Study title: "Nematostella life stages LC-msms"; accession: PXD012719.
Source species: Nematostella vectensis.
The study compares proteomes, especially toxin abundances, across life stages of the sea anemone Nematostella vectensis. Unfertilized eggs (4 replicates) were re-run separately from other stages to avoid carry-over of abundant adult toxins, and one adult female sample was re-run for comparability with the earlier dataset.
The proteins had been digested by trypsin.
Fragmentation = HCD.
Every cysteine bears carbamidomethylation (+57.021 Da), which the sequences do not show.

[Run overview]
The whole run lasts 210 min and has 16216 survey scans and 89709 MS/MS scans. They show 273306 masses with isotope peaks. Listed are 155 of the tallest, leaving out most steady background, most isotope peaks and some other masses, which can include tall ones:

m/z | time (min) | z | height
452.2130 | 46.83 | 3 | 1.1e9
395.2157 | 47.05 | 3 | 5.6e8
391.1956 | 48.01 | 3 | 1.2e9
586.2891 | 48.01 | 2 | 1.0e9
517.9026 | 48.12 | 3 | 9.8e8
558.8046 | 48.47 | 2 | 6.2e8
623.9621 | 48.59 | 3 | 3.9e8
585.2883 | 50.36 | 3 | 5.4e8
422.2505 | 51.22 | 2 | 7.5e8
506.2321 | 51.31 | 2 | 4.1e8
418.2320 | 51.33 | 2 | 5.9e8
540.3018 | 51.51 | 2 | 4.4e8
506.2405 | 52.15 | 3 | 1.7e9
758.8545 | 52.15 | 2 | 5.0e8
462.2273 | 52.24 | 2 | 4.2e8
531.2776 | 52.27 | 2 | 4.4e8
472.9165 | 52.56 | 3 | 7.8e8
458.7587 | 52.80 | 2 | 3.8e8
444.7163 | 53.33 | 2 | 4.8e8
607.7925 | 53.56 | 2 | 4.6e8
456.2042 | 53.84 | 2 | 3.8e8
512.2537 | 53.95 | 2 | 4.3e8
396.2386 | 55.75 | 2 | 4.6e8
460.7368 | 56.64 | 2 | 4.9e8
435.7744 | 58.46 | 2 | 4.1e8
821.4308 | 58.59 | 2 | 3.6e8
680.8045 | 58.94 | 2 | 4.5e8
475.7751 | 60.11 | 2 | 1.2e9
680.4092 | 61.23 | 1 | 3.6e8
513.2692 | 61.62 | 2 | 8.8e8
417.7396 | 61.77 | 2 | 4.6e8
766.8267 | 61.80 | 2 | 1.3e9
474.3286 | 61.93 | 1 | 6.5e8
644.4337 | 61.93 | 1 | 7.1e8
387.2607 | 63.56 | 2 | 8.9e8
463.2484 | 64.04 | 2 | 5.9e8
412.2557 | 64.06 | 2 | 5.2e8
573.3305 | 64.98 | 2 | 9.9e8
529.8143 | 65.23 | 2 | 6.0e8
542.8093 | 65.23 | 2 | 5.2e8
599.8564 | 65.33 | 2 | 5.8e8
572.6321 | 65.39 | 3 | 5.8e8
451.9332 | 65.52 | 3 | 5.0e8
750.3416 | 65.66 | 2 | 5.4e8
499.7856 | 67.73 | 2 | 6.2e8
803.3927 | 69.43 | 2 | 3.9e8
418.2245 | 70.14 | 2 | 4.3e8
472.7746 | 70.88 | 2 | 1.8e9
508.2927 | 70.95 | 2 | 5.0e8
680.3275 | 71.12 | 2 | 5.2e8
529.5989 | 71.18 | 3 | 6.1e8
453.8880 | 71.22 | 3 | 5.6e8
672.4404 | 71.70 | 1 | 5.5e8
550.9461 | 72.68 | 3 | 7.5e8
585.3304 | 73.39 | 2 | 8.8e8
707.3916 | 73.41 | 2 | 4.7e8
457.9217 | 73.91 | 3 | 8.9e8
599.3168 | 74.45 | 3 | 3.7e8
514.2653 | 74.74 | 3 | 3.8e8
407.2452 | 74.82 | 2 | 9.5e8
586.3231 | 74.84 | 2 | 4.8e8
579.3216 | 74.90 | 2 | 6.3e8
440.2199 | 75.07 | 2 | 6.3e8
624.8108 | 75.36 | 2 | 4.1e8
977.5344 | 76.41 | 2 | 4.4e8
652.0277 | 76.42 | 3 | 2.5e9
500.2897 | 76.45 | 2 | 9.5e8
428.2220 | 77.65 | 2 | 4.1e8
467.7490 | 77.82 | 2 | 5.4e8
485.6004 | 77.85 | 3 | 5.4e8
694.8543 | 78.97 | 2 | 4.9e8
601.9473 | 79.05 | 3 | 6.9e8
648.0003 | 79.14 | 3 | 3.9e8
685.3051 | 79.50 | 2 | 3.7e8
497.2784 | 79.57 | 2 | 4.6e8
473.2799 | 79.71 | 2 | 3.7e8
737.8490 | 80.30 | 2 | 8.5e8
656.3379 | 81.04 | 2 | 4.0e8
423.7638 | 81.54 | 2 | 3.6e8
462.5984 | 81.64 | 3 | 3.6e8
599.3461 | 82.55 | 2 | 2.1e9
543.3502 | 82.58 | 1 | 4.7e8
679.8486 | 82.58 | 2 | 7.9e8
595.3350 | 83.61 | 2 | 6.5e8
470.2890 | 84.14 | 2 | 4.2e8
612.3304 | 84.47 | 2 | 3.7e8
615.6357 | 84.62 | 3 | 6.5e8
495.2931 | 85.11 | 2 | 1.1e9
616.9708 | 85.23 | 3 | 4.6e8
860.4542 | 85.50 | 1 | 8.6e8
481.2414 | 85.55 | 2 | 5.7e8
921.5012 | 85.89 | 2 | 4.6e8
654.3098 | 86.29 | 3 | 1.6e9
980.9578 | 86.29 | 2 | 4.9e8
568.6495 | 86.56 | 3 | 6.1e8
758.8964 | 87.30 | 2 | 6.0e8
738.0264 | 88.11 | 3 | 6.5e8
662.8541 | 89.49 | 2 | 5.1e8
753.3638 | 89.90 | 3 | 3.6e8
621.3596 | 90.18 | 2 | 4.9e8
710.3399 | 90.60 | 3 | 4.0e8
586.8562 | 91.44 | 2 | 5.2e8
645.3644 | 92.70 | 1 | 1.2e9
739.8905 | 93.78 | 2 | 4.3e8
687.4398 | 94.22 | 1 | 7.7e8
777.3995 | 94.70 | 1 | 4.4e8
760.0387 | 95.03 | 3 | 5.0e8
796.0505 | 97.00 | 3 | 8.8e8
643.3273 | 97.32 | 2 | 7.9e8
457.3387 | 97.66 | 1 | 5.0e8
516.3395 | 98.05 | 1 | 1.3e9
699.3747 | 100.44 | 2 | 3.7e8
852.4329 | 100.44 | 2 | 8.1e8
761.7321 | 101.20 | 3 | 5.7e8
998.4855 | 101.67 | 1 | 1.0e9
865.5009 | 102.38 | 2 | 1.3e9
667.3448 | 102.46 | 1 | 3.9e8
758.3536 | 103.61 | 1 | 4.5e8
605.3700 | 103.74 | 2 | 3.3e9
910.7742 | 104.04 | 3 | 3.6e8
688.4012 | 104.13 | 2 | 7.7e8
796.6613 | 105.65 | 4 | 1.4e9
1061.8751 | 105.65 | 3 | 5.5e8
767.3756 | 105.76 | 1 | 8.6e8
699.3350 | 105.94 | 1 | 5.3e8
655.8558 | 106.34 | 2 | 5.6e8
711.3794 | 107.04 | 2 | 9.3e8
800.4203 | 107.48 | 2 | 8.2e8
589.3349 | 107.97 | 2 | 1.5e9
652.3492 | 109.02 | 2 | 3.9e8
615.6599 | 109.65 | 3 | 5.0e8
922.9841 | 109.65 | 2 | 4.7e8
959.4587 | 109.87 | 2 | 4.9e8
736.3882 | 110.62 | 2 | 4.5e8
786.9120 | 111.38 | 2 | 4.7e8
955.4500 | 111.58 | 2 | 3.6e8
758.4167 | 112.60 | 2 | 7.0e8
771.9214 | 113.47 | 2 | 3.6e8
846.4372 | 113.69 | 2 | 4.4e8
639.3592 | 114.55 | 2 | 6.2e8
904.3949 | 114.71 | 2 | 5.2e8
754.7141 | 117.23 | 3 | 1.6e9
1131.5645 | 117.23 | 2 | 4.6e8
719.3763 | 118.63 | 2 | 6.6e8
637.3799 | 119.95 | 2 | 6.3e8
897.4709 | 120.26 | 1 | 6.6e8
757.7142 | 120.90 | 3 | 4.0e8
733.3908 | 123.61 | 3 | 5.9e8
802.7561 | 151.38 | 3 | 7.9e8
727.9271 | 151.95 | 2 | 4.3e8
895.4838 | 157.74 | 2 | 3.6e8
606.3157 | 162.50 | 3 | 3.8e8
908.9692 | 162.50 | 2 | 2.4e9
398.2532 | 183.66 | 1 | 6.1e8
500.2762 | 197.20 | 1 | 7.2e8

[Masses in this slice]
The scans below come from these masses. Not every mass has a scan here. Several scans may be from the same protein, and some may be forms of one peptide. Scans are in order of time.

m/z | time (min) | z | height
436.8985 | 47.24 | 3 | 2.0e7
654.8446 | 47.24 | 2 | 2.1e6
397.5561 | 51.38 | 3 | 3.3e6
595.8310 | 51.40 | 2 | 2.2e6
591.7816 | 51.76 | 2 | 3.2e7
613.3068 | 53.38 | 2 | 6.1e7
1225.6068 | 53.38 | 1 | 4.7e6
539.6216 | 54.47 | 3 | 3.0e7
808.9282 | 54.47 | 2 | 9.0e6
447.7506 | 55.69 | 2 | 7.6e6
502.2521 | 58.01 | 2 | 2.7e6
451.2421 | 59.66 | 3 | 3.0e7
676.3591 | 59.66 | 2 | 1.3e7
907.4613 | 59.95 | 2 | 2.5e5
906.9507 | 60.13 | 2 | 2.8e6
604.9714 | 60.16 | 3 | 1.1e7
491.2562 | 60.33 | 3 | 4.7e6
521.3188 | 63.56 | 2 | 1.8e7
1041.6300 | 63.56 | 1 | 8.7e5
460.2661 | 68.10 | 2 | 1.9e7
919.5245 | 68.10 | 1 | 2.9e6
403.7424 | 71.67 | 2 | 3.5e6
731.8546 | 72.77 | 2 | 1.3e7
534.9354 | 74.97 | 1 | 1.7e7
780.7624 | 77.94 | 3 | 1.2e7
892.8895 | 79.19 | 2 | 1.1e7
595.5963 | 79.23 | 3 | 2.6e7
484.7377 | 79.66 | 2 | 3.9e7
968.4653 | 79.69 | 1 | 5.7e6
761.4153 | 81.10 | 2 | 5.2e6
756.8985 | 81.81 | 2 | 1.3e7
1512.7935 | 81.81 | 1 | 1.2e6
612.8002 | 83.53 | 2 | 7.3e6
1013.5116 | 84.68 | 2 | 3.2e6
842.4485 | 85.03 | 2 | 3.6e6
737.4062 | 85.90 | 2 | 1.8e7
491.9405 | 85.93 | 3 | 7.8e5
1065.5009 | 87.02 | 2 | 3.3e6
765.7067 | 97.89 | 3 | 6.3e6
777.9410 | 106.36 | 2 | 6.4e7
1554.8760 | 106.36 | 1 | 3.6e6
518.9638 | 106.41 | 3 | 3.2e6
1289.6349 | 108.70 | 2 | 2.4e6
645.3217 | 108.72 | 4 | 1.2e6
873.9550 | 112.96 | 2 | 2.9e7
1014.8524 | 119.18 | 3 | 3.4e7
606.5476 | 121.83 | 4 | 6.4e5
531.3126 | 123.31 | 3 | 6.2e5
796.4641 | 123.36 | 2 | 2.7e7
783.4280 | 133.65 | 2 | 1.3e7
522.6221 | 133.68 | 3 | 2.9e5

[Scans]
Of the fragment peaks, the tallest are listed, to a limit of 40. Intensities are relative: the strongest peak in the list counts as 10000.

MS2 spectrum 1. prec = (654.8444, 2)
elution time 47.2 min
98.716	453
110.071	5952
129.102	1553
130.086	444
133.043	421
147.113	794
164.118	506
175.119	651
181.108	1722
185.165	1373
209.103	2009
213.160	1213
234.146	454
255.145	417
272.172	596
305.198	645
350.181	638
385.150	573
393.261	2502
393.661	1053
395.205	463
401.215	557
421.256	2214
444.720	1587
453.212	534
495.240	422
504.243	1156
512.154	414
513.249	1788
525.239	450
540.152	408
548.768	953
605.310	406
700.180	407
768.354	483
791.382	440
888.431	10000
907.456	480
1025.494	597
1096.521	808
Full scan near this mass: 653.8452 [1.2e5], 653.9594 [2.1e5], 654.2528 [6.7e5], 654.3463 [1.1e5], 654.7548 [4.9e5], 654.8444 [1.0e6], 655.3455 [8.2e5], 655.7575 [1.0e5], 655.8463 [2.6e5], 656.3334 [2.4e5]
Top hit: VIAHPQYNNPR (firm)
Annotation:
* 175.119 = y1
* 272.172 = y2
* 791.382 = y6
* 888.431 = y7
* 444.720 = y7(2+)
* 1025.494 = y8
* 513.249 = y8(2+)
* 1096.521 = y9
* 548.768 = y9(2+)
* 605.310 = y10(2+)
* 213.160 = b2
* 421.256 = b4
* 255.145 = y2-NH3
* 185.165 = a2
* 393.261 = a4
* 181.108 = int. AH-CO
* 209.103 = int. AH
* 110.071 = imm H

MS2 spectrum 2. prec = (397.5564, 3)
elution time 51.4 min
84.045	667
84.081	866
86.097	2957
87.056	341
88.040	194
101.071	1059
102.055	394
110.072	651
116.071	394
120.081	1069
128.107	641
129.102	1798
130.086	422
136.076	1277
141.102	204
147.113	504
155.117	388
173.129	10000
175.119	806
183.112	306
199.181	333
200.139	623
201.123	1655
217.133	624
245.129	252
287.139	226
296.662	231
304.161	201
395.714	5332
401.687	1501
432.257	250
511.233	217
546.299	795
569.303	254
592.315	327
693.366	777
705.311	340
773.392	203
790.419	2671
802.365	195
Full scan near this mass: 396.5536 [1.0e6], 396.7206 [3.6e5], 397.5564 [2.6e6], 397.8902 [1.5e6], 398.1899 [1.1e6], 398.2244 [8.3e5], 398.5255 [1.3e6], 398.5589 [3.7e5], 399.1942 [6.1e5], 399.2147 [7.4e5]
Top hit: TVTVPFNKER (firm)
Annotation:
* 175.119 = y1
* 304.161 = y2
* 432.257 = y3
* 546.299 = y4
* 693.366 = y5
* 790.419 = y6
* 395.714 = y6(2+)
* 201.123 = b2
* 773.392 = y6-NH3
* 183.112 = b2-H2O
* 173.129 = a2
* 217.133 = int. PF-CO
* 245.129 = int. PF
* 84.045 = imm E-H2O
* 84.081 = imm K-NH3
* 87.056 = imm N
* 102.055 = imm E
* 120.081 = imm F

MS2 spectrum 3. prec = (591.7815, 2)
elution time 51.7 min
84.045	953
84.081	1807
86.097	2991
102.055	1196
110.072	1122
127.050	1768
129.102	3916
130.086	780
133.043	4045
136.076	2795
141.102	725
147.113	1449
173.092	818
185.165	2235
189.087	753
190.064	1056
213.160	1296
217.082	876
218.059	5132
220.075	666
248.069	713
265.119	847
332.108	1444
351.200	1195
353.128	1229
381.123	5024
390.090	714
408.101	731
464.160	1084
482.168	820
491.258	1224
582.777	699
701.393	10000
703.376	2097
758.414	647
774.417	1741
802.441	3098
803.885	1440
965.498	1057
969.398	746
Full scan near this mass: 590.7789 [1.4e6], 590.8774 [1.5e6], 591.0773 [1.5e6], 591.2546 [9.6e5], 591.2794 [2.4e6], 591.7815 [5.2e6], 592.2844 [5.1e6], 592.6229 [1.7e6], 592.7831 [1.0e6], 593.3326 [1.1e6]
Top hit: CGYTPITQSR (good)
Annotation:
* 491.258 = y4
* 701.393 = y6
* 351.200 = y6(2+)
* 802.441 = y7
* 965.498 = y8
* 218.059 = b2
* 381.123 = b3
* 482.168 = b4
* 464.160 = b4-H2O
* 133.043 = a1
* 190.064 = a2
* 353.128 = a3
* 582.777 = p-H2O(2+)
* 265.119 = int. YT
* 84.045 = imm Q-NH3
* 86.097 = imm L/I
* 136.076 = imm Y

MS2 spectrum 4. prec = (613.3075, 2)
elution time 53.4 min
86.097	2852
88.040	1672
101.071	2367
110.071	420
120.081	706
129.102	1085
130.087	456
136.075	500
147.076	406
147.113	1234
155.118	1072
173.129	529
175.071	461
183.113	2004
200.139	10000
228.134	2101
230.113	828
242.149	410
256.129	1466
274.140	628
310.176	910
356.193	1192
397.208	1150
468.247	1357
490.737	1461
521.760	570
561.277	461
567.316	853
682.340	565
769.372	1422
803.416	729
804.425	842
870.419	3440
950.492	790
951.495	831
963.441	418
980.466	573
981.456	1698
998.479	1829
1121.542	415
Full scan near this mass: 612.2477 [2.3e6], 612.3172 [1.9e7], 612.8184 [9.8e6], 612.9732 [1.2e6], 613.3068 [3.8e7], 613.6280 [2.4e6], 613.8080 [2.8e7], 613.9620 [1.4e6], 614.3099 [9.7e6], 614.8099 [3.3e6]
Top hit: NLQTSDVASYK (firm)
Annotation:
* 147.113 = y1
* 310.176 = y2
* 397.208 = y3
* 468.247 = y4
* 567.316 = y5
* 682.340 = y6
* 769.372 = y7
* 870.419 = y8
* 998.479 = y9
* 228.134 = b2
* 356.193 = b3
* 129.102 = y1-H2O
* 130.087 = y1-NH3
* 980.466 = y9-H2O
* 981.456 = y9-NH3
* 490.737 = y9-H2O(2+)
* 200.139 = a2
* 230.113 = int. QT
* 242.149 = int. LQ
* 86.097 = imm L/I
* 88.040 = imm D
* 101.071 = imm Q
* 136.075 = imm Y

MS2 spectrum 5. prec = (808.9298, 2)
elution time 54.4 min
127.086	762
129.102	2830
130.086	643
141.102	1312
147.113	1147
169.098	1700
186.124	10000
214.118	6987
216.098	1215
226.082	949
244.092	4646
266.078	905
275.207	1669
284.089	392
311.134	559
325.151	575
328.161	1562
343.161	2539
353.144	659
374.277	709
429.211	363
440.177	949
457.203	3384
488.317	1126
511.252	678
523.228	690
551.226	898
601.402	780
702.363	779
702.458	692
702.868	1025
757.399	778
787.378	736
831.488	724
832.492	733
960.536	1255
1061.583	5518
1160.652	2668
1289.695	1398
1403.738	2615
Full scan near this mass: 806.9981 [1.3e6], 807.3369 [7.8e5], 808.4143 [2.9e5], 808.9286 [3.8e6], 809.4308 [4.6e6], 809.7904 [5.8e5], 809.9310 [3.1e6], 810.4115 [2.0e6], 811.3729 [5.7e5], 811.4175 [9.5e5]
Top hit: NVNEVTEETLNVKK (firm)
Annotation:
* 147.113 = y1
* 275.207 = y2
* 374.277 = y3
* 488.317 = y4
* 601.402 = y5
* 831.488 = y7
* 960.536 = y8
* 1061.583 = y9
* 1160.652 = y10
* 1289.695 = y11
* 1403.738 = y12
* 214.118 = b2
* 328.161 = b3
* 457.203 = b4
* 129.102 = y1-H2O
* 130.086 = y1-NH3
* 311.134 = b3-NH3
* 440.177 = b4-NH3
* 186.124 = a2
* 429.211 = a4
* 216.098 = int. NE-CO
* 226.082 = int. NE-H2O
* 244.092 = int. NE
* 325.151 = int. VNE-H2O
* 343.161 = int. VNE
* 832.492 = y7 isotope

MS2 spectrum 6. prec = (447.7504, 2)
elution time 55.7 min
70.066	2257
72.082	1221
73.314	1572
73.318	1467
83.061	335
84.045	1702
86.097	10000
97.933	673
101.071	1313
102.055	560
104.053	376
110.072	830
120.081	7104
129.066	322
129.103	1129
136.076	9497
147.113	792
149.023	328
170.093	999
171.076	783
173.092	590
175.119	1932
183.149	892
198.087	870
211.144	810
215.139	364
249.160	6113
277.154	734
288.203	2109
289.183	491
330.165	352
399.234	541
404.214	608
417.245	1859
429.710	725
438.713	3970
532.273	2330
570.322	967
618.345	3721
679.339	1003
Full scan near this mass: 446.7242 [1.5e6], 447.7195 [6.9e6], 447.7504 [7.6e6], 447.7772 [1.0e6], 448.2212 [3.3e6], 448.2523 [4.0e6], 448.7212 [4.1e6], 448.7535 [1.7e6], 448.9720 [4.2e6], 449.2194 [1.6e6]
Top hit: YITIDAAK (firm)
Annotation:
* 147.113 = y1
* 404.214 = y4
* 618.345 = y6
* 277.154 = b2
* 129.103 = y1-H2O
* 249.160 = a2
* 215.139 = int. IT
* 330.165 = int. TID
* 86.097 = imm L/I
* 136.076 = imm Y

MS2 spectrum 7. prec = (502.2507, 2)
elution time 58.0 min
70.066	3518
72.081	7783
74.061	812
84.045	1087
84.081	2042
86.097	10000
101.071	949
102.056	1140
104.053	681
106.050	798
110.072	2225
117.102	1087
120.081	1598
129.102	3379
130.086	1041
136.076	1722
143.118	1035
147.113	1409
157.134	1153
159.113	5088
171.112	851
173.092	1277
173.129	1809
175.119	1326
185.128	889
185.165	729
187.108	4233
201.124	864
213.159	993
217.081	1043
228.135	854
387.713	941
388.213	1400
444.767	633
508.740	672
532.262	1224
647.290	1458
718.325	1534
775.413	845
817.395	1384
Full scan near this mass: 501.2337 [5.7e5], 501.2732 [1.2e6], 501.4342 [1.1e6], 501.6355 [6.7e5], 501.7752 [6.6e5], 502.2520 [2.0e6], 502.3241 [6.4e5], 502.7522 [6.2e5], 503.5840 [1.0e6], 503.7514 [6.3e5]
Top hit: SVVADWNGR (firm)
Annotation:
* 175.119 = y1
* 532.262 = y4
* 647.290 = y5
* 718.325 = y6
* 817.395 = y7
* 187.108 = b2
* 159.113 = a2
* 72.081 = imm V

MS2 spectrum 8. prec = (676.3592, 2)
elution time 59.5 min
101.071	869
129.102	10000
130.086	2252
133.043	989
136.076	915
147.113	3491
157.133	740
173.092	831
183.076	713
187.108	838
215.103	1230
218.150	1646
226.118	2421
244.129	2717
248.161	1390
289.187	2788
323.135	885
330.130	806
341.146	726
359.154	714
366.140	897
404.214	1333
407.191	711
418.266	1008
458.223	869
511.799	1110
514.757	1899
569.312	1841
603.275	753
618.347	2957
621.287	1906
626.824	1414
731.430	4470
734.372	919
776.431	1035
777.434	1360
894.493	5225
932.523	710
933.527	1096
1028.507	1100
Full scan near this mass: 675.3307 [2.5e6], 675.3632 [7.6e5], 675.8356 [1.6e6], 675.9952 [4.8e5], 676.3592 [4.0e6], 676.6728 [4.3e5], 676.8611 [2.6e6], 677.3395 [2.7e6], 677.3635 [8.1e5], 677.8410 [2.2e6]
Relative to scan 6, this peptide measures about 457.22 Da heavier. The peaks in common include that scan's y1, y4 and y6. Shifted by that mass: scan 6's b2 to 734.372 (b6 here).
Top hit: VDDKYITIDAAK (firm)
Annotation:
* 147.113 = y1
* 218.150 = y2
* 289.187 = y3
* 404.214 = y4
* 618.347 = y6
* 731.430 = y7
* 894.493 = y8
* 511.799 = y9(2+)
* 569.312 = y10(2+)
* 626.824 = y11(2+)
* 215.103 = b2
* 330.130 = b3
* 458.223 = b4
* 621.287 = b5
* 734.372 = b6
* 129.102 = y1-H2O
* 130.086 = y1-NH3
* 603.275 = b5-H2O
* 187.108 = a2
* 244.129 = int. DK
* 359.154 = int. DDK
* 407.191 = int. DKY
* 136.076 = imm Y

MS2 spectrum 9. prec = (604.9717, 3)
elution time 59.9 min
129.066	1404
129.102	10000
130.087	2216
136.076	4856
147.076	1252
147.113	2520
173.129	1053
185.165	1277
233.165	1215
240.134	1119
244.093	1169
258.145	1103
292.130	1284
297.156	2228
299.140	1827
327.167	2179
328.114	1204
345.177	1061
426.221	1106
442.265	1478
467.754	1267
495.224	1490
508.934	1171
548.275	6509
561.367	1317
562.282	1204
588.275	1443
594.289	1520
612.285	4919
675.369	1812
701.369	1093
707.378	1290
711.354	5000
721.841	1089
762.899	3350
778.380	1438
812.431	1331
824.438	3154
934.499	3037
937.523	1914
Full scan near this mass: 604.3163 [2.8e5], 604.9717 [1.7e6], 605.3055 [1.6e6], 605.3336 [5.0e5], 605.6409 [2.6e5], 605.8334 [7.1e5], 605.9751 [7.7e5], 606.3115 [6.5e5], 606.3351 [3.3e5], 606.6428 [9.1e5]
Top hit: SSNPAQYQIIVGEHNR (good)
Annotation:
* 426.221 = y3
* 612.285 = y5
* 711.354 = y6
* 824.438 = y7
* 937.523 = y8
* 762.899 = y13(2+)
* 508.934 = y13(3+)
* 147.076 = a2
* 297.156 = int. PAQ
* 588.275 = int. PAQYQ
* 136.076 = imm Y

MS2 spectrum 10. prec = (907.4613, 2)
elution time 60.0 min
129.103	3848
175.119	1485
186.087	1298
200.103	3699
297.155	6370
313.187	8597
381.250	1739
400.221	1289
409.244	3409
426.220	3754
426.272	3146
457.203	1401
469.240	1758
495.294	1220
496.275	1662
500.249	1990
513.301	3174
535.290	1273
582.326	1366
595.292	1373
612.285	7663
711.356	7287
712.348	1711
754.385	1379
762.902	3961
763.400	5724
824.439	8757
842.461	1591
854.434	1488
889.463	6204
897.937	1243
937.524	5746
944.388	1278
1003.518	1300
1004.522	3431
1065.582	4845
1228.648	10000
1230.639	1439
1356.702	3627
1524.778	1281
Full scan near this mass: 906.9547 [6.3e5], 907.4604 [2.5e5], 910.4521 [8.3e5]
Top hit: SSNPAQYQIIVGEHNR as its M+1 isotope (good)
Annotation:
* 175.119 = y1
* 426.220 = y3
* 612.285 = y5
* 711.356 = y6
* 824.439 = y7
* 937.524 = y8
* 1065.582 = y9
* 1228.648 = y10
* 1356.702 = y11
* 1524.778 = y13
* 762.902 = y13(2+)
* 457.203 = b5
* 754.385 = y13-NH3(2+)
* 854.434 = y15-H2O(2+)
* 200.103 = int. AQ
* 297.155 = int. PAQ
* 763.400 = y13(2+) isotope

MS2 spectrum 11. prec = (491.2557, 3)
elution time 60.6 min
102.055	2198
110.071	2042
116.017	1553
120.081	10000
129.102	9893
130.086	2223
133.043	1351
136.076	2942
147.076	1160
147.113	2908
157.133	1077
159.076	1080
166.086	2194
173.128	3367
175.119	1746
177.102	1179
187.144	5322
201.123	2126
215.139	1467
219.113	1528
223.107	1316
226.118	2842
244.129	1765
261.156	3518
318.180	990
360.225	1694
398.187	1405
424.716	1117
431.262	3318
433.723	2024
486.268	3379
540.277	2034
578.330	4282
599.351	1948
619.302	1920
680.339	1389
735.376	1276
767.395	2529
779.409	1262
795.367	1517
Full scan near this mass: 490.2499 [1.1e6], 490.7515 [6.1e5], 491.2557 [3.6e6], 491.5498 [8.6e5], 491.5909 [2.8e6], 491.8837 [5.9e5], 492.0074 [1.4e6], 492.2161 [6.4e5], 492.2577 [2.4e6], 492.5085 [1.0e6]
Top hit: N[+0.9840]GDHKLEVFAVNK (good)
Annotation:
* 147.113 = y1
* 261.156 = y2
* 360.225 = y3
* 431.262 = y4
* 578.330 = y5
* 795.367 = b7
* 398.187 = b7(2+)
* 129.102 = y1-H2O
* 130.086 = y1-NH3
* 244.129 = y2-NH3
* 318.180 = int. VFA
* 102.055 = imm E
* 110.071 = imm H
* 120.081 = imm F

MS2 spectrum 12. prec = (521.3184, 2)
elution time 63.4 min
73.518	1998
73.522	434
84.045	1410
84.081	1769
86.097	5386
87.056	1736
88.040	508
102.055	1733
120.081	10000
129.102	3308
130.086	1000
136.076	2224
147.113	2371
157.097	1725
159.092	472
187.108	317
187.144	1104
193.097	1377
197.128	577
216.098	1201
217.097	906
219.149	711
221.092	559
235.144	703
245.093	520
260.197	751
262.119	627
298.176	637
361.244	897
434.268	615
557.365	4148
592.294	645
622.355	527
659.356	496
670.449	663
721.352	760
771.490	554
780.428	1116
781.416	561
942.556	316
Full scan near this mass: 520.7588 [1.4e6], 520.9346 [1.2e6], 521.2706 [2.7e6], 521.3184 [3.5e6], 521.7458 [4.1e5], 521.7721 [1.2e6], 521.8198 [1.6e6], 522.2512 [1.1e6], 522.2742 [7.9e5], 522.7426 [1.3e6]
Top hit: VGNTIPVTIK (firm)
Annotation:
* 147.113 = y1
* 260.197 = y2
* 361.244 = y3
* 557.365 = y5
* 670.449 = y6
* 771.490 = y7
* 942.556 = y9
* 157.097 = b2
* 130.086 = y1-NH3
* 434.268 = y8-H2O(2+)
* 129.102 = a2
* 298.176 = int. PVT
* 84.081 = imm K-NH3
* 86.097 = imm L/I
* 87.056 = imm N

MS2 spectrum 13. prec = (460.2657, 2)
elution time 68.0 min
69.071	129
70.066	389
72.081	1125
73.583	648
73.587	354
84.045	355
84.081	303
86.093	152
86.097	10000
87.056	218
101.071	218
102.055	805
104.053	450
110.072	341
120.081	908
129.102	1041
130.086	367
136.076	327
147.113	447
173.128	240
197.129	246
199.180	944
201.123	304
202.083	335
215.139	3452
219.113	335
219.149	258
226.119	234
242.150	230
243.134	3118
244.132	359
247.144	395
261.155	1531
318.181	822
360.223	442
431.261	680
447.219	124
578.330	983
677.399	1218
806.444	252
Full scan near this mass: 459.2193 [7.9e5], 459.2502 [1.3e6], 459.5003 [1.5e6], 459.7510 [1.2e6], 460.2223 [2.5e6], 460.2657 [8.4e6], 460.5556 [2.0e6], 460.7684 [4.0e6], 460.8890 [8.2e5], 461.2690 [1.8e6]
Against scan 11, the neutral mass is about 552.23 Da lighter. Recurring here: scan 11's y1, y2, y3, y4 and y5. Moved by the same mass: scan 11's b7 to 243.134 (b2 here).
Top hit: LEVFAVNK (firm)
Annotation:
* 147.113 = y1
* 261.155 = y2
* 360.223 = y3
* 431.261 = y4
* 578.330 = y5
* 677.399 = y6
* 806.444 = y7
* 243.134 = b2
* 129.102 = y1-H2O
* 130.086 = y1-NH3
* 244.132 = y2-NH3
* 215.139 = a2
* 219.113 = int. FA
* 219.149 = int. VF-CO
* 247.144 = int. VF
* 318.181 = int. VFA
* 72.081 = imm V
* 84.045 = imm E-H2O
* 84.081 = imm K-NH3
* 86.097 = imm L/I
* 87.056 = imm N
* 102.055 = imm E
* 120.081 = imm F

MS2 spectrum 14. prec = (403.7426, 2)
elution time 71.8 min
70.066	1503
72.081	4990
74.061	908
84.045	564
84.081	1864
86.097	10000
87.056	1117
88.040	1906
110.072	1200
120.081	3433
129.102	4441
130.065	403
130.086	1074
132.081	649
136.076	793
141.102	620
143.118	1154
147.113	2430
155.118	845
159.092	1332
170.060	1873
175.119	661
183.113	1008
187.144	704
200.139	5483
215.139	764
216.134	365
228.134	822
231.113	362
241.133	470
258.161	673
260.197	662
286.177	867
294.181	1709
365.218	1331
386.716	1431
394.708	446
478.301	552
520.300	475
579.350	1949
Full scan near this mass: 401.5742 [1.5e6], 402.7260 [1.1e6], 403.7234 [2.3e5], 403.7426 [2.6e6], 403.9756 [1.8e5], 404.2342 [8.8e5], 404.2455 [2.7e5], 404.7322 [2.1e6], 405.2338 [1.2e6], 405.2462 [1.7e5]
Top hit: KAEIAFK (fair)
Annotation:
* 147.113 = y1
* 294.181 = y2
* 365.218 = y3
* 478.301 = y4
* 200.139 = b2
* 129.102 = y1-H2O
* 130.086 = y1-NH3
* 183.113 = b2-NH3
* 84.045 = imm E-H2O
* 84.081 = imm K-NH3
* 86.097 = imm L/I
* 120.081 = imm F

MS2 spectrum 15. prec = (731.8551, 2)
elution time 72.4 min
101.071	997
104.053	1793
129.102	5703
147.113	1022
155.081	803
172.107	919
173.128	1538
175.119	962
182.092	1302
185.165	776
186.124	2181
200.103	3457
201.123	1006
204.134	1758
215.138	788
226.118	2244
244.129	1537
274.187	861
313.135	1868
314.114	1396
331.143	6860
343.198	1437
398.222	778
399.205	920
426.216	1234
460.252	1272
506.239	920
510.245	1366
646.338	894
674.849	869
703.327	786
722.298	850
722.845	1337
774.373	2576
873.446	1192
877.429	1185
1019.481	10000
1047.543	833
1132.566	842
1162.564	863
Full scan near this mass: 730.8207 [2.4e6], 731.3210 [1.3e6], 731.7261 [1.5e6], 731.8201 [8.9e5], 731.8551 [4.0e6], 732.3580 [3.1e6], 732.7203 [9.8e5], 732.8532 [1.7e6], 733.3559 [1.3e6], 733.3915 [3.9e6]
Top hit: QAMIPSLSEAQCK (good)
Annotation:
* 147.113 = y1
* 506.239 = y4
* 1019.481 = y9
* 510.245 = y9(2+)
* 1132.566 = y10
* 200.103 = b2
* 331.143 = b3
* 129.102 = y1-H2O
* 182.092 = b2-H2O
* 313.135 = b3-H2O
* 314.114 = b3-NH3
* 426.216 = b4-H2O
* 101.071 = a1
* 172.107 = a2
* 722.845 = p-H2O(2+)
* 173.128 = int. SL-CO
* 201.123 = int. SL
* 104.053 = imm M

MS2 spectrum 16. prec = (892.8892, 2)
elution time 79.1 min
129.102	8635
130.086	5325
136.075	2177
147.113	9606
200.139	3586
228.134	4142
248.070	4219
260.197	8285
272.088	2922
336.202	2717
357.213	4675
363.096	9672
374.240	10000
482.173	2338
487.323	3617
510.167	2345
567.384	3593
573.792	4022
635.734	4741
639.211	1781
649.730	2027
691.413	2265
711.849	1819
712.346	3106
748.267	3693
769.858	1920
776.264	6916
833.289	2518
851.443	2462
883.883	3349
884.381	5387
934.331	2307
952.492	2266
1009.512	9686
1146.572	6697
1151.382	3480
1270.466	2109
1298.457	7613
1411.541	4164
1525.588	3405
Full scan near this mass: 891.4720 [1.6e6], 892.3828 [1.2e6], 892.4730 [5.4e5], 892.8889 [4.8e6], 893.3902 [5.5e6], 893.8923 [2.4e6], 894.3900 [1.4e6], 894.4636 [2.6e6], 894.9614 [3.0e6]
Top hit: SCDFEHGTCGFINLK (firm)
Annotation:
* 147.113 = y1
* 260.197 = y2
* 374.240 = y3
* 487.323 = y4
* 691.413 = y6
* 851.443 = y7
* 952.492 = y8
* 1009.512 = y9
* 1146.572 = y10
* 573.792 = y10(2+)
* 711.849 = y12(2+)
* 248.070 = b2
* 363.096 = b3
* 510.167 = b4
* 639.211 = b5
* 776.264 = b6
* 833.289 = b7
* 934.331 = b8
* 1151.382 = b10
* 1298.457 = b11
* 649.730 = b11(2+)
* 1411.541 = b12
* 1525.588 = b13
* 129.102 = y1-H2O
* 130.086 = y1-NH3
* 357.213 = y3-NH3
* 482.173 = a4
* 748.267 = a6
* 1270.466 = a11
* 883.883 = p-H2O(2+)
* 884.381 = p-NH3(2+)
* 200.139 = int. IN-CO
* 228.134 = int. IN
* 712.346 = y12(2+) isotope

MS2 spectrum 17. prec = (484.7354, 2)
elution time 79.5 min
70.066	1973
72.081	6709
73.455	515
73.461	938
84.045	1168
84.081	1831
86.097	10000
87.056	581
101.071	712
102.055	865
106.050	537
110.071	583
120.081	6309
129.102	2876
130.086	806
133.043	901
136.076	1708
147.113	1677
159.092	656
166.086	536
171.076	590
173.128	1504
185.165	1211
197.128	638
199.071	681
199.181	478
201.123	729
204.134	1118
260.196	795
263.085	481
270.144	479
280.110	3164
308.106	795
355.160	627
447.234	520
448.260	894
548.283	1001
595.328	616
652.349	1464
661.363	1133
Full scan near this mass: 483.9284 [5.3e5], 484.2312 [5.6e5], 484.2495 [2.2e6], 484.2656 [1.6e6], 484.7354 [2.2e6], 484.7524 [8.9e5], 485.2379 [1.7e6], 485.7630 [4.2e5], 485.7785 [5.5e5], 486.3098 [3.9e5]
Top hit: CFITGWGK (firm)
Annotation:
* 147.113 = y1
* 204.134 = y2
* 447.234 = y4
* 548.283 = y5
* 661.363 = y6
* 308.106 = b2
* 129.102 = y1-H2O
* 130.086 = y1-NH3
* 133.043 = a1
* 280.110 = a2
* 84.081 = imm K-NH3
* 86.097 = imm L/I
* 120.081 = imm F
* 159.092 = imm W

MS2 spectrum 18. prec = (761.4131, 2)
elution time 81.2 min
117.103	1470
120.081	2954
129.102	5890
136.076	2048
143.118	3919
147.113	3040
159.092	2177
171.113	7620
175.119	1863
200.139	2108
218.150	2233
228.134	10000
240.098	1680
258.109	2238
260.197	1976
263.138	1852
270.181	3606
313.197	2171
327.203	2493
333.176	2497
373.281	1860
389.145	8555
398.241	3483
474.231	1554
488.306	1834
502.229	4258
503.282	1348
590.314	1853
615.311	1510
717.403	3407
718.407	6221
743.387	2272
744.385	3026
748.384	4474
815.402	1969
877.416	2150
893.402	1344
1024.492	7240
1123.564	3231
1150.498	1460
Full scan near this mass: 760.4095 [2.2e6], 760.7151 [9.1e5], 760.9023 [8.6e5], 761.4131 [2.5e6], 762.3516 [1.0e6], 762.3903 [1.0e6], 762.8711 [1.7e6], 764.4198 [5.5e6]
Top hit: no reliable match

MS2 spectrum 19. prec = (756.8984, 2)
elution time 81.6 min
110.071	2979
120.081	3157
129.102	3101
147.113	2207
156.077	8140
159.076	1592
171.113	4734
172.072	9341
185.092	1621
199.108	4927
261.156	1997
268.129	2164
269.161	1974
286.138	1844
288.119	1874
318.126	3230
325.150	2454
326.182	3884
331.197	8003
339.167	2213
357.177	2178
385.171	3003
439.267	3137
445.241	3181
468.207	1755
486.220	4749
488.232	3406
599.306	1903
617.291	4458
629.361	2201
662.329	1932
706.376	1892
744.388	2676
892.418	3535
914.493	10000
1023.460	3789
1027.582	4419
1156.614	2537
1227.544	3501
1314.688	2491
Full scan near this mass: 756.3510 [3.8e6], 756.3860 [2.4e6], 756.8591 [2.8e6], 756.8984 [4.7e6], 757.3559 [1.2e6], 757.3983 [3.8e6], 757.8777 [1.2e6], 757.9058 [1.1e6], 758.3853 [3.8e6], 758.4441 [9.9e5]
Top hit: TPSAEIGIDLANPSK (firm)
Annotation:
* 147.113 = y1
* 331.197 = y3
* 445.241 = y4
* 629.361 = y6
* 744.388 = y7
* 914.493 = y9
* 1027.582 = y10
* 1156.614 = y11
* 1314.688 = y13
* 706.376 = y14(2+)
* 199.108 = b2
* 286.138 = b3
* 357.177 = b4
* 486.220 = b5
* 599.306 = b6
* 129.102 = y1-H2O
* 268.129 = b3-H2O
* 339.167 = b4-H2O
* 468.207 = b5-H2O
* 171.113 = a2
* 159.076 = int. SA
* 185.092 = int. PS
* 288.119 = int. SAE
* 385.171 = int. PSAE

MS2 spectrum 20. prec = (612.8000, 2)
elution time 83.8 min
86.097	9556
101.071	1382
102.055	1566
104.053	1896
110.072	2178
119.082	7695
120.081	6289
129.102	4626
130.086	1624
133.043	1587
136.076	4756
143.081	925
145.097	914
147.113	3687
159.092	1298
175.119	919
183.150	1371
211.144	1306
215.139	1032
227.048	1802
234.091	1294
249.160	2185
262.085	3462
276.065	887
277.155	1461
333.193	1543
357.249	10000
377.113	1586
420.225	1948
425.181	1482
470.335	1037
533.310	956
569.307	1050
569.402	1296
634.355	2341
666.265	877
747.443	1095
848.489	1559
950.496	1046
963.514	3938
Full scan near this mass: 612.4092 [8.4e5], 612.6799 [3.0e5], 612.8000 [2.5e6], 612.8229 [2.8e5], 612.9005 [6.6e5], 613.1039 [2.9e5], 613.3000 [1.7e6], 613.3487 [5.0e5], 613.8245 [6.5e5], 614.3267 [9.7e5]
Top hit: TCDTITLSWK (firm)
Annotation:
* 147.113 = y1
* 333.193 = y2
* 420.225 = y3
* 533.310 = y4
* 634.355 = y5
* 747.443 = y6
* 848.489 = y7
* 963.514 = y8
* 262.085 = b2
* 377.113 = b3
* 129.102 = y1-H2O
* 130.086 = y1-NH3
* 234.091 = a2
* 86.097 = imm L/I
* 133.043 = imm C(cam)
* 159.092 = imm W

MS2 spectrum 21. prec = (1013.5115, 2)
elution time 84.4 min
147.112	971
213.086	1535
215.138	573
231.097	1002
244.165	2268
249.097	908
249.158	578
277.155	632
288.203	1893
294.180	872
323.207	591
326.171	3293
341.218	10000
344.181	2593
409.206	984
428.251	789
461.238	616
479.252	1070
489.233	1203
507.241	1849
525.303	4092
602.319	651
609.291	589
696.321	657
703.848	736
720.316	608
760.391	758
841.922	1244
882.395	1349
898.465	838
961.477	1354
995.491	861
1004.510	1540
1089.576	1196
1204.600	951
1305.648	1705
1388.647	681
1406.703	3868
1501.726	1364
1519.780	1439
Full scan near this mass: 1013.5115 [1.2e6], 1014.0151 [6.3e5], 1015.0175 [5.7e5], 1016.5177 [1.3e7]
Top hit: ETLYITTDKYCIPSPPK (firm)
Annotation:
* 147.112 = y1
* 244.165 = y2
* 341.218 = y3
* 428.251 = y4
* 525.303 = y5
* 961.477 = y8
* 1089.576 = y9
* 1204.600 = y10
* 1305.648 = y11
* 1406.703 = y12
* 703.848 = y12(2+)
* 1519.780 = y13
* 760.391 = y13(2+)
* 841.922 = y14(2+)
* 898.465 = y15(2+)
* 231.097 = b2
* 344.181 = b3
* 507.241 = b4
* 1388.647 = b11
* 1501.726 = b12
* 323.207 = y3-H2O
* 213.086 = b2-H2O
* 326.171 = b3-H2O
* 489.233 = b4-H2O
* 602.319 = b5-H2O
* 479.252 = a4
* 1004.510 = p-H2O(2+)
* 215.138 = int. TL
* 249.158 = int. LY-CO
* 277.155 = int. LY

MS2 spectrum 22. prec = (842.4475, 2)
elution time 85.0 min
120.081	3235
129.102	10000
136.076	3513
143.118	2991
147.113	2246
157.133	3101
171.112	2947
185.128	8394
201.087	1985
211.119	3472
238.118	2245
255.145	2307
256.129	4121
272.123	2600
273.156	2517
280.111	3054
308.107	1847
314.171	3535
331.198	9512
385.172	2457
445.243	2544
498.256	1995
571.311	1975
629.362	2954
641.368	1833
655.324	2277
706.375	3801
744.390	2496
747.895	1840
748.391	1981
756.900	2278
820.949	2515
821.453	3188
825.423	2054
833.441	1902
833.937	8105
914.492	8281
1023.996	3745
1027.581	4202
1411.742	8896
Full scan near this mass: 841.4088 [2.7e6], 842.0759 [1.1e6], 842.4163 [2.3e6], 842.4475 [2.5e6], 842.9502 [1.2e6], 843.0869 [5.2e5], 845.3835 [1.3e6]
Relative to scan 19, the neutral mass is about 171.10 Da heavier. The peaks in common include scan 19's y1, y3, y4, y6, y7, y9, y10 and y14(2+).
Top hit: [+43.0058]-KTPSAEIGIDLANPSK (fair); K[+43.0058]TPSAEIGIDLANPSK (speculative)
Annotation for the leading candidate:
* 147.113 = y1
* 331.198 = y3
* 445.243 = y4
* 629.362 = y6
* 744.390 = y7
* 914.492 = y9
* 1027.581 = y10
* 1411.742 = y14
* 706.375 = y14(2+)
* 756.900 = y15(2+)
* 273.156 = b2
* 129.102 = y1-H2O
* 314.171 = y3-NH3
* 747.895 = y15-H2O(2+)
* 748.391 = y15-NH3(2+)
* 255.145 = b2-H2O
* 256.129 = b2-NH3
* 833.441 = p-H2O(2+)
* 833.937 = p-NH3(2+)
* 143.118 = int. IG-CO
* 157.133 = int. LA-CO
* 171.112 = int. IG
* 185.128 = int. LA
* 201.087 = int. AE
* 385.172 = int. PSAE
* 498.256 = int. PSAEI

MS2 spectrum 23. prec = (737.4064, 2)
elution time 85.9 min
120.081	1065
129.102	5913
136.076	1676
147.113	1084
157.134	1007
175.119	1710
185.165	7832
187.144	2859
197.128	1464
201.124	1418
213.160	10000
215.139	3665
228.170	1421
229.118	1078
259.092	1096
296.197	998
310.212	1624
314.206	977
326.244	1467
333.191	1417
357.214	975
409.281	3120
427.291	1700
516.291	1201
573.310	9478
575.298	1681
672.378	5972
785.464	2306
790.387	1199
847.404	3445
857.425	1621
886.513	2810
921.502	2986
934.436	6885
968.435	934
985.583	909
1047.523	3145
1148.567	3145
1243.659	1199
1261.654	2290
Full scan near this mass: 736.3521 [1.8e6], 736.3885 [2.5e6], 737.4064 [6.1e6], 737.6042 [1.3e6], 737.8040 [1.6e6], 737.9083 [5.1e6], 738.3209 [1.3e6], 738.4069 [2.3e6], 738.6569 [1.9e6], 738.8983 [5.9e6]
Top hit: IVLTLSGSQGNAWK (firm)
Annotation:
* 147.113 = y1
* 333.191 = y2
* 575.298 = y5
* 790.387 = y7
* 847.404 = y8
* 934.436 = y9
* 1047.523 = y10
* 1148.567 = y11
* 1261.654 = y12
* 213.160 = b2
* 326.244 = b3
* 427.291 = b4
* 129.102 = y1-H2O
* 409.281 = b4-H2O
* 185.165 = a2
* 187.144 = int. LT-CO
* 197.128 = int. LT-H2O
* 201.124 = int. LS
* 215.139 = int. LT
* 296.197 = int. VLT-H2O
* 314.206 = int. VLT

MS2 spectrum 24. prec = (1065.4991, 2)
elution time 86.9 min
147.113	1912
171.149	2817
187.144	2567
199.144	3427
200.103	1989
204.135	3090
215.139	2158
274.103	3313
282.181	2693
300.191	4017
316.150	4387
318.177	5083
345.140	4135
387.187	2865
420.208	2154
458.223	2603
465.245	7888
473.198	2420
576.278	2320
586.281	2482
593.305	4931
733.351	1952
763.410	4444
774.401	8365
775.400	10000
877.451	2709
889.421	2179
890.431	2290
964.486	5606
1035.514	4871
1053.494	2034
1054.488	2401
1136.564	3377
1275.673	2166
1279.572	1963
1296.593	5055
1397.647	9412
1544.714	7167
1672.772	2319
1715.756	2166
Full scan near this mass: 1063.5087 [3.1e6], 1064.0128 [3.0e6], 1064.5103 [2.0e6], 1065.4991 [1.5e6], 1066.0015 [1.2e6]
Top hit: LSDAAQFTCTASNGLQFNGK (firm)
Annotation:
* 147.113 = y1
* 204.135 = y2
* 318.177 = y3
* 465.245 = y4
* 593.305 = y5
* 763.410 = y7
* 877.451 = y8
* 964.486 = y9
* 1035.514 = y10
* 1136.564 = y11
* 1296.593 = y12
* 1397.647 = y13
* 1544.714 = y14
* 1672.772 = y15
* 316.150 = b3
* 387.187 = b4
* 458.223 = b5
* 586.281 = b6
* 733.351 = b7
* 576.278 = y5-NH3
* 1279.572 = y12-NH3
* 200.103 = int. AQ
* 274.103 = int. SDA
* 345.140 = int. SDAA

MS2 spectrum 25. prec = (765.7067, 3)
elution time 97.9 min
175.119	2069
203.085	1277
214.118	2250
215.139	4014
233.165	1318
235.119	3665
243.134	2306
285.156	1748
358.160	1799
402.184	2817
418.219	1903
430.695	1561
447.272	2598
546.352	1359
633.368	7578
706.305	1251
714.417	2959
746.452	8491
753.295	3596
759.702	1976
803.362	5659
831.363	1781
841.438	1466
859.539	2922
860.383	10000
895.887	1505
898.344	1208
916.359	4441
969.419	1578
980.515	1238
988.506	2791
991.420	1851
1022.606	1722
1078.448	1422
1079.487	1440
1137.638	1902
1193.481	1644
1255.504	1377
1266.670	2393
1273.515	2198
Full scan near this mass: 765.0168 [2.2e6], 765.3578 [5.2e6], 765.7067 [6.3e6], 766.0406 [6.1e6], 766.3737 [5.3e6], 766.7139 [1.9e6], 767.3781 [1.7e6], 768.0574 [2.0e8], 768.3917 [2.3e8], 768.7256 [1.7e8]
Top hit: HPASDGGMYIEDYIISVGSRK (firm)
Annotation:
* 447.272 = y4
* 633.368 = y6
* 746.452 = y7
* 859.539 = y8
* 1022.606 = y9
* 1137.638 = y10
* 1266.670 = y11
* 235.119 = b2
* 753.295 = b8
* 916.359 = b9
* 1273.515 = b12
* 898.344 = b9-H2O
* 1255.504 = b12-H2O
* 759.702 = p-H2O(3+)
* 215.139 = int. IE-CO
* 243.134 = int. IE
* 358.160 = int. IED

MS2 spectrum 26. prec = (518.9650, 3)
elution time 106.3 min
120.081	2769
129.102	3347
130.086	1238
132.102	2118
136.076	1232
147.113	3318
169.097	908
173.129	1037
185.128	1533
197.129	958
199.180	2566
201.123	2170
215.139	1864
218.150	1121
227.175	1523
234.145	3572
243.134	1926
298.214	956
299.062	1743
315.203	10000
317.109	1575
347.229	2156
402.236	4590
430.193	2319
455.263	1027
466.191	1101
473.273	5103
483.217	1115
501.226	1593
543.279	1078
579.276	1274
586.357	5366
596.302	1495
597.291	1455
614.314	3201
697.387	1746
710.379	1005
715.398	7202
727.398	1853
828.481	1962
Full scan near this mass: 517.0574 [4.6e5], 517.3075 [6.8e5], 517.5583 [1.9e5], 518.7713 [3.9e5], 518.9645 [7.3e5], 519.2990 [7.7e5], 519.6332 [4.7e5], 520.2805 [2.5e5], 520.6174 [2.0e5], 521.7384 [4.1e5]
Top hit: LSNDIALIELASPAK (firm)
Annotation:
* 147.113 = y1
* 218.150 = y2
* 315.203 = y3
* 402.236 = y4
* 473.273 = y5
* 586.357 = y6
* 715.398 = y7
* 828.481 = y8
* 201.123 = b2
* 430.193 = b4
* 543.279 = b5
* 614.314 = b6
* 727.398 = b7
* 129.102 = y1-H2O
* 130.086 = y1-NH3
* 455.263 = y5-H2O
* 697.387 = y7-H2O
* 596.302 = b6-H2O
* 597.291 = b6-NH3
* 710.379 = b7-NH3
* 173.129 = a2
* 169.097 = int. PA
* 185.128 = int. IA
* 199.180 = int. LI-CO
* 215.139 = int. IE-CO
* 227.175 = int. LI
* 243.134 = int. IE
* 298.214 = int. IAL
* 317.109 = int. SND

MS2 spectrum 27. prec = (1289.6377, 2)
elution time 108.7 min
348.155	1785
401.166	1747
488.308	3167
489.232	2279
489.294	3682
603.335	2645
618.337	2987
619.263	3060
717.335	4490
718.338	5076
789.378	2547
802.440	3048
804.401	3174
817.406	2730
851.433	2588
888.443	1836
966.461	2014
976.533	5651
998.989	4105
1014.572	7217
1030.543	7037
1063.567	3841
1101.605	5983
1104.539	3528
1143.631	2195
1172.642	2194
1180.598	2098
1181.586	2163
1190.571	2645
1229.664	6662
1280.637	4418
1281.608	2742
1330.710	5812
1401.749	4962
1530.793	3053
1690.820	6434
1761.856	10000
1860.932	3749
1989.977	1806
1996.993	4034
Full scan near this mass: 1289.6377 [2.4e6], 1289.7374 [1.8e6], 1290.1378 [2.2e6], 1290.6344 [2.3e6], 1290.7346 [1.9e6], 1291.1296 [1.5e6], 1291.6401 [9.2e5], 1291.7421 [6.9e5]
Top hit: VVGDAFEVACEATGASPLSVEWKR (firm)
Annotation:
* 489.294 = y3
* 618.337 = y4
* 1014.572 = y8
* 1101.605 = y9
* 1172.642 = y10
* 1229.664 = y11
* 1330.710 = y12
* 1401.749 = y13
* 1530.793 = y14
* 1690.820 = y15
* 1761.856 = y16
* 1860.932 = y17
* 1989.977 = y18
* 1104.539 = y20(2+)
* 1190.571 = y22(2+)
* 718.338 = b7
* 817.406 = b8
* 888.443 = b9
* 1280.637 = p-H2O(2+)
* 348.155 = int. AFE

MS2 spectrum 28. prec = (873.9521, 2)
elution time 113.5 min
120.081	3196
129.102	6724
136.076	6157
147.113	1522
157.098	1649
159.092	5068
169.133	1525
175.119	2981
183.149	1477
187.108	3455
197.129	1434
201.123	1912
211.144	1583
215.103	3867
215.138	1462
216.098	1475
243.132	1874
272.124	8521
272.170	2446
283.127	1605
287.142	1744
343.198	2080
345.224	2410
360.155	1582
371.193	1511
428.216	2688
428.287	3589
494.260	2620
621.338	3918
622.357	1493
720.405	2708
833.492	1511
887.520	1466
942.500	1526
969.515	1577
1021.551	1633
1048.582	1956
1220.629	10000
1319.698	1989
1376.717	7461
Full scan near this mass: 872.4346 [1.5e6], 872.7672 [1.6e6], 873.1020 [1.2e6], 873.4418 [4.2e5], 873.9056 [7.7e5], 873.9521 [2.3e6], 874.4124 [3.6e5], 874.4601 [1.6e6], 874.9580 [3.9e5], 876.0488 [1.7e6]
Top hit: DVGVGVGDNTLVFEGIR (firm)
Annotation:
* 175.119 = y1
* 345.224 = y3
* 621.338 = y5
* 720.405 = y6
* 833.492 = y7
* 1048.582 = y9
* 1220.629 = y11
* 1319.698 = y12
* 1376.717 = y13
* 215.103 = b2
* 272.124 = b3
* 371.193 = b4
* 428.216 = b5
* 187.108 = a2
* 343.198 = a4
* 129.102 = int. VG-CO
* 157.098 = int. VG
* 197.129 = int. TL-H2O
* 215.138 = int. TL
* 216.098 = int. NT
* 120.081 = imm F

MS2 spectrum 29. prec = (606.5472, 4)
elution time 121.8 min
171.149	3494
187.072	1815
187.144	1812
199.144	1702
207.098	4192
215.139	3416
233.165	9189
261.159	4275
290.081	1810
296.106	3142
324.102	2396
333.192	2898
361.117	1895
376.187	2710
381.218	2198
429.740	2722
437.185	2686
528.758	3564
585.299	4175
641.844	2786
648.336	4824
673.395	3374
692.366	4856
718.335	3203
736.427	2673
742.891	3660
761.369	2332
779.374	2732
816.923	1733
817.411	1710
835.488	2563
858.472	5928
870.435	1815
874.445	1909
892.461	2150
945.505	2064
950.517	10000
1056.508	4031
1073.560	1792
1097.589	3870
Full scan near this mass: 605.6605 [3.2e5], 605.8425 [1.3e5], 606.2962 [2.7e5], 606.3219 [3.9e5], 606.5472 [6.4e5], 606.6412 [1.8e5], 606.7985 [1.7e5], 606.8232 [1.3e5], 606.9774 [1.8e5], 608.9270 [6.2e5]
Top hit: VVGDAFEVACEATGASPLSVEWK as its M+1 isotope (good)
Annotation:
* 333.192 = y2
* 648.336 = y5
* 381.218 = y6(2+)
* 858.472 = y7
* 429.740 = y7(2+)
* 945.505 = y8
* 1073.560 = y10
* 199.144 = b2
* 718.335 = b7
* 817.411 = b8
* 870.435 = b9-H2O
* 171.149 = a2
* 361.117 = int. ACE
* 376.187 = int. FEV

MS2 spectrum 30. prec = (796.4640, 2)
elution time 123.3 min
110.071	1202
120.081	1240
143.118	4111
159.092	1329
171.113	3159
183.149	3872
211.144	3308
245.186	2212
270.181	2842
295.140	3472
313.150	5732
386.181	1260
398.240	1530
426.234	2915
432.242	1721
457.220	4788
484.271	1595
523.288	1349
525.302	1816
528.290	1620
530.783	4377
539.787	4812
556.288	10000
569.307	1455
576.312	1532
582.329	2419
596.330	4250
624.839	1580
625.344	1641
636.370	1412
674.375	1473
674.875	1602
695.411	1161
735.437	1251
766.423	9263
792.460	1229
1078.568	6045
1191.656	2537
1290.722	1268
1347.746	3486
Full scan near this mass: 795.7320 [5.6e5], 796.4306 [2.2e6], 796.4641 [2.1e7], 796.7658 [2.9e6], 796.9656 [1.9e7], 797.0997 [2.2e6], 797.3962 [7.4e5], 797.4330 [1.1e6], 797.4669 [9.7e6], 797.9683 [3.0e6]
Top hit: FTHAVPLPSQIVGIL (firm)
Annotation:
* 245.186 = y2
* 386.181 = b3
* 457.220 = b4
* 556.288 = b5
* 766.423 = b7
* 432.242 = b8(2+)
* 1078.568 = b10
* 539.787 = b10(2+)
* 1191.656 = b11
* 596.330 = b11(2+)
* 1290.722 = b12
* 1347.746 = b13
* 674.375 = b13(2+)
* 530.783 = b10-H2O(2+)
* 528.290 = a5
* 143.118 = int. AV-CO
* 171.113 = int. AV
* 183.149 = int. PL-CO
* 211.144 = int. PL
* 270.181 = int. IVG
* 295.140 = int. PSQ-H2O
* 313.150 = int. PSQ
* 398.240 = int. QIVG
* 426.234 = int. LPSQ
* 523.288 = int. PLPSQ
* 525.302 = int. PSQIV
* 636.370 = int. PLPSQI
* 110.071 = imm H
* 120.081 = imm F
* 674.875 = b13(2+) isotope

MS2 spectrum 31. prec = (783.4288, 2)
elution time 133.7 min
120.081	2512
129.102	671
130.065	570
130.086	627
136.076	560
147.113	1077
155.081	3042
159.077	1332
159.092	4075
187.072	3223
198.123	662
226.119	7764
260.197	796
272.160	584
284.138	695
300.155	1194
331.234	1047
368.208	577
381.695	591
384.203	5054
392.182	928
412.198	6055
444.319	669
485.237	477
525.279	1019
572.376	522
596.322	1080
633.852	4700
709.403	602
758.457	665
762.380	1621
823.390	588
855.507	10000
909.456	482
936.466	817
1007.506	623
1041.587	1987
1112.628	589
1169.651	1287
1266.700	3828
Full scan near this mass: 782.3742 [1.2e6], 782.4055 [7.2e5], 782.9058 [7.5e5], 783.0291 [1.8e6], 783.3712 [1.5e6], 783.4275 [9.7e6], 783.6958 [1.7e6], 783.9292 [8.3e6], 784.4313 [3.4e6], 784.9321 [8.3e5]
Top hit: DAIPGAWPWQIALK (firm)
Annotation:
* 147.113 = y1
* 260.197 = y2
* 331.234 = y3
* 444.319 = y4
* 572.376 = y5
* 758.457 = y6
* 855.507 = y7
* 1041.587 = y8
* 1112.628 = y9
* 1169.651 = y10
* 1266.700 = y11
* 633.852 = y11(2+)
* 187.072 = b2
* 300.155 = b3
* 129.102 = y1-H2O
* 130.086 = y1-NH3
* 159.077 = a2
* 272.160 = a3
* 155.081 = int. PG
* 226.119 = int. PGA
* 284.138 = int. WP
* 412.198 = int. PWQ
* 525.279 = int. PWQI
* 596.322 = int. PWQIA
* 709.403 = int. PWQIAL
* 159.092 = imm W

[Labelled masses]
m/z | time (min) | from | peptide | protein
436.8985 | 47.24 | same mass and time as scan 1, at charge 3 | VIAHPQYNNPR | trypsinB
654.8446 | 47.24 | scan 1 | VIAHPQYNNPR | trypsinB
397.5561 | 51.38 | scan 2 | TVTVPFNKER | Uncharacterized protein (A7RYG0)
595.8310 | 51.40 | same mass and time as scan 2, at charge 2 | TVTVPFNKER | Uncharacterized protein (A7RYG0)
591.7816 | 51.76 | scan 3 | CGYTPITQSR | trypsinB
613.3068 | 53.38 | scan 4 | NLQTSDVASYK | Uncharacterized protein (A7RYG0)
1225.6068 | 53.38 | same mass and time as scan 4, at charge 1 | NLQTSDVASYK | Uncharacterized protein (A7RYG0)
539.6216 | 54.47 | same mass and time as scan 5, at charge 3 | NVNEVTEETLNVKK | a variant or close relative of trypsinB
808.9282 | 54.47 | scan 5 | NVNEVTEETLNVKK | a variant or close relative of trypsinB
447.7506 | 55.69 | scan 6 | YITIDAAK | Uncharacterized protein (A7RYG0)
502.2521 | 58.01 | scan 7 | SVVADWNGR | Uncharacterized protein (A7RYG0)
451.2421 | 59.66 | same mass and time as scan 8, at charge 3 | VDDKYITIDAAK | Uncharacterized protein (A7RYG0)
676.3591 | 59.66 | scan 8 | VDDKYITIDAAK | Uncharacterized protein (A7RYG0)
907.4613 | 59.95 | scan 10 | SSNPAQYQIIVGEHNR as its M+1 isotope | trypsinB
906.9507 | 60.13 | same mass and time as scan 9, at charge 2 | SSNPAQYQIIVGEHNR | trypsinB
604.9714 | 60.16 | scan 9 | SSNPAQYQIIVGEHNR | trypsinB
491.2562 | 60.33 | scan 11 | N[+0.9840]GDHKLEVFAVNK | Uncharacterized protein (A7RYG0)
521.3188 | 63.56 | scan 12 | VGNTIPVTIK | Uncharacterized protein (A7RYG0)
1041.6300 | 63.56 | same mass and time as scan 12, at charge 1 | VGNTIPVTIK | Uncharacterized protein (A7RYG0)
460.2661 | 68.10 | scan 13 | LEVFAVNK | Uncharacterized protein (A7RYG0)
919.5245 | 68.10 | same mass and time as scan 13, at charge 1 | LEVFAVNK | Uncharacterized protein (A7RYG0)
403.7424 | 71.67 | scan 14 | KAEIAFK (uncertain) | trypsinB, if the peptide is right
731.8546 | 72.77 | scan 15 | QAMIPSLSEAQCK | trypsinB
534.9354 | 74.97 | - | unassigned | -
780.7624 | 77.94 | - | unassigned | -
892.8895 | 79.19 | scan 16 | SCDFEHGTCGFINLK | trypsinB
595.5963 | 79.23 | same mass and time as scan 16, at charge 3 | SCDFEHGTCGFINLK | trypsinB
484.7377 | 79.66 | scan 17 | CFITGWGK | trypsinB
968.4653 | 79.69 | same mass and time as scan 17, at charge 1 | CFITGWGK | trypsinB
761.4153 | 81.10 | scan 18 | unassigned | -
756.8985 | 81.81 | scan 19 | TPSAEIGIDLANPSK | Uncharacterized protein (A7RYG0)
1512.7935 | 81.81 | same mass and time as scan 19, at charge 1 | TPSAEIGIDLANPSK | Uncharacterized protein (A7RYG0)
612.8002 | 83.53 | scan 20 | TCDTITLSWK | Uncharacterized protein (A7RYG0)
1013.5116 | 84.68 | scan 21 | ETLYITTDKYCIPSPPK | Uncharacterized protein (A7RYG0)
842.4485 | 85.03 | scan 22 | [+43.0058]-KTPSAEIGIDLANPSK (site uncertain) | Uncharacterized protein (A7RYG0)
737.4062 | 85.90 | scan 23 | IVLTLSGSQGNAWK | trypsinB
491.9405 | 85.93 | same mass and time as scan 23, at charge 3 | IVLTLSGSQGNAWK | trypsinB
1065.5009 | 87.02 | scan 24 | LSDAAQFTCTASNGLQFNGK | Uncharacterized protein (A7RYG0)
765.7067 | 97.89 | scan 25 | HPASDGGMYIEDYIISVGSRK | Uncharacterized protein (A7RYG0)
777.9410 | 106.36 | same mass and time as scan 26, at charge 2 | LSNDIALIELASPAK | trypsinB
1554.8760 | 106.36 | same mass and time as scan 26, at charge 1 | LSNDIALIELASPAK | trypsinB
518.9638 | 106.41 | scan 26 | LSNDIALIELASPAK | trypsinB
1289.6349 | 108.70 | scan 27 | VVGDAFEVACEATGASPLSVEWKR | Uncharacterized protein (A7RYG0)
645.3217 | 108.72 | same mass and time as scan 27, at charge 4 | VVGDAFEVACEATGASPLSVEWKR | Uncharacterized protein (A7RYG0)
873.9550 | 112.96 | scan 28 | DVGVGVGDNTLVFEGIR | trypsinB
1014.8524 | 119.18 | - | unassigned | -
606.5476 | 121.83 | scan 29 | VVGDAFEVACEATGASPLSVEWK as its M+1 isotope | Uncharacterized protein (A7RYG0)
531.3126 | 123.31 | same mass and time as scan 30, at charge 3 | FTHAVPLPSQIVGIL | Uncharacterized protein (A7RYG0)
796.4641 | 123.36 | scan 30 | FTHAVPLPSQIVGIL | Uncharacterized protein (A7RYG0)
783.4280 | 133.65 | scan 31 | DAIPGAWPWQIALK | trypsinB
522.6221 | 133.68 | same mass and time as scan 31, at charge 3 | DAIPGAWPWQIALK | trypsinB

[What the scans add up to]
- Scans 1, 3, 5, 9, 10, 15, 16, 17, 23, 26, 28 and 31: 11 peptides of Trypsin-containing gene product B (trypsinB, A0A1T4JH32) or of its close relatives. Scan 14 may belong here too.
- Scans 2, 4, 6, 7, 8, 11, 12, 13, 19, 20, 21, 22, 24, 25, 27, 29 and 30: 17 peptides of Uncharacterized protein (NEMVEDRAFT_v1g236748, A7RYG0). These scans cover residues 22-31, 61-72, 177-185, 202-216, 239-254, 266-276, 311-334, 358-377, 408-417, 493-523, 562-578 and 641-653 of its 753 residues.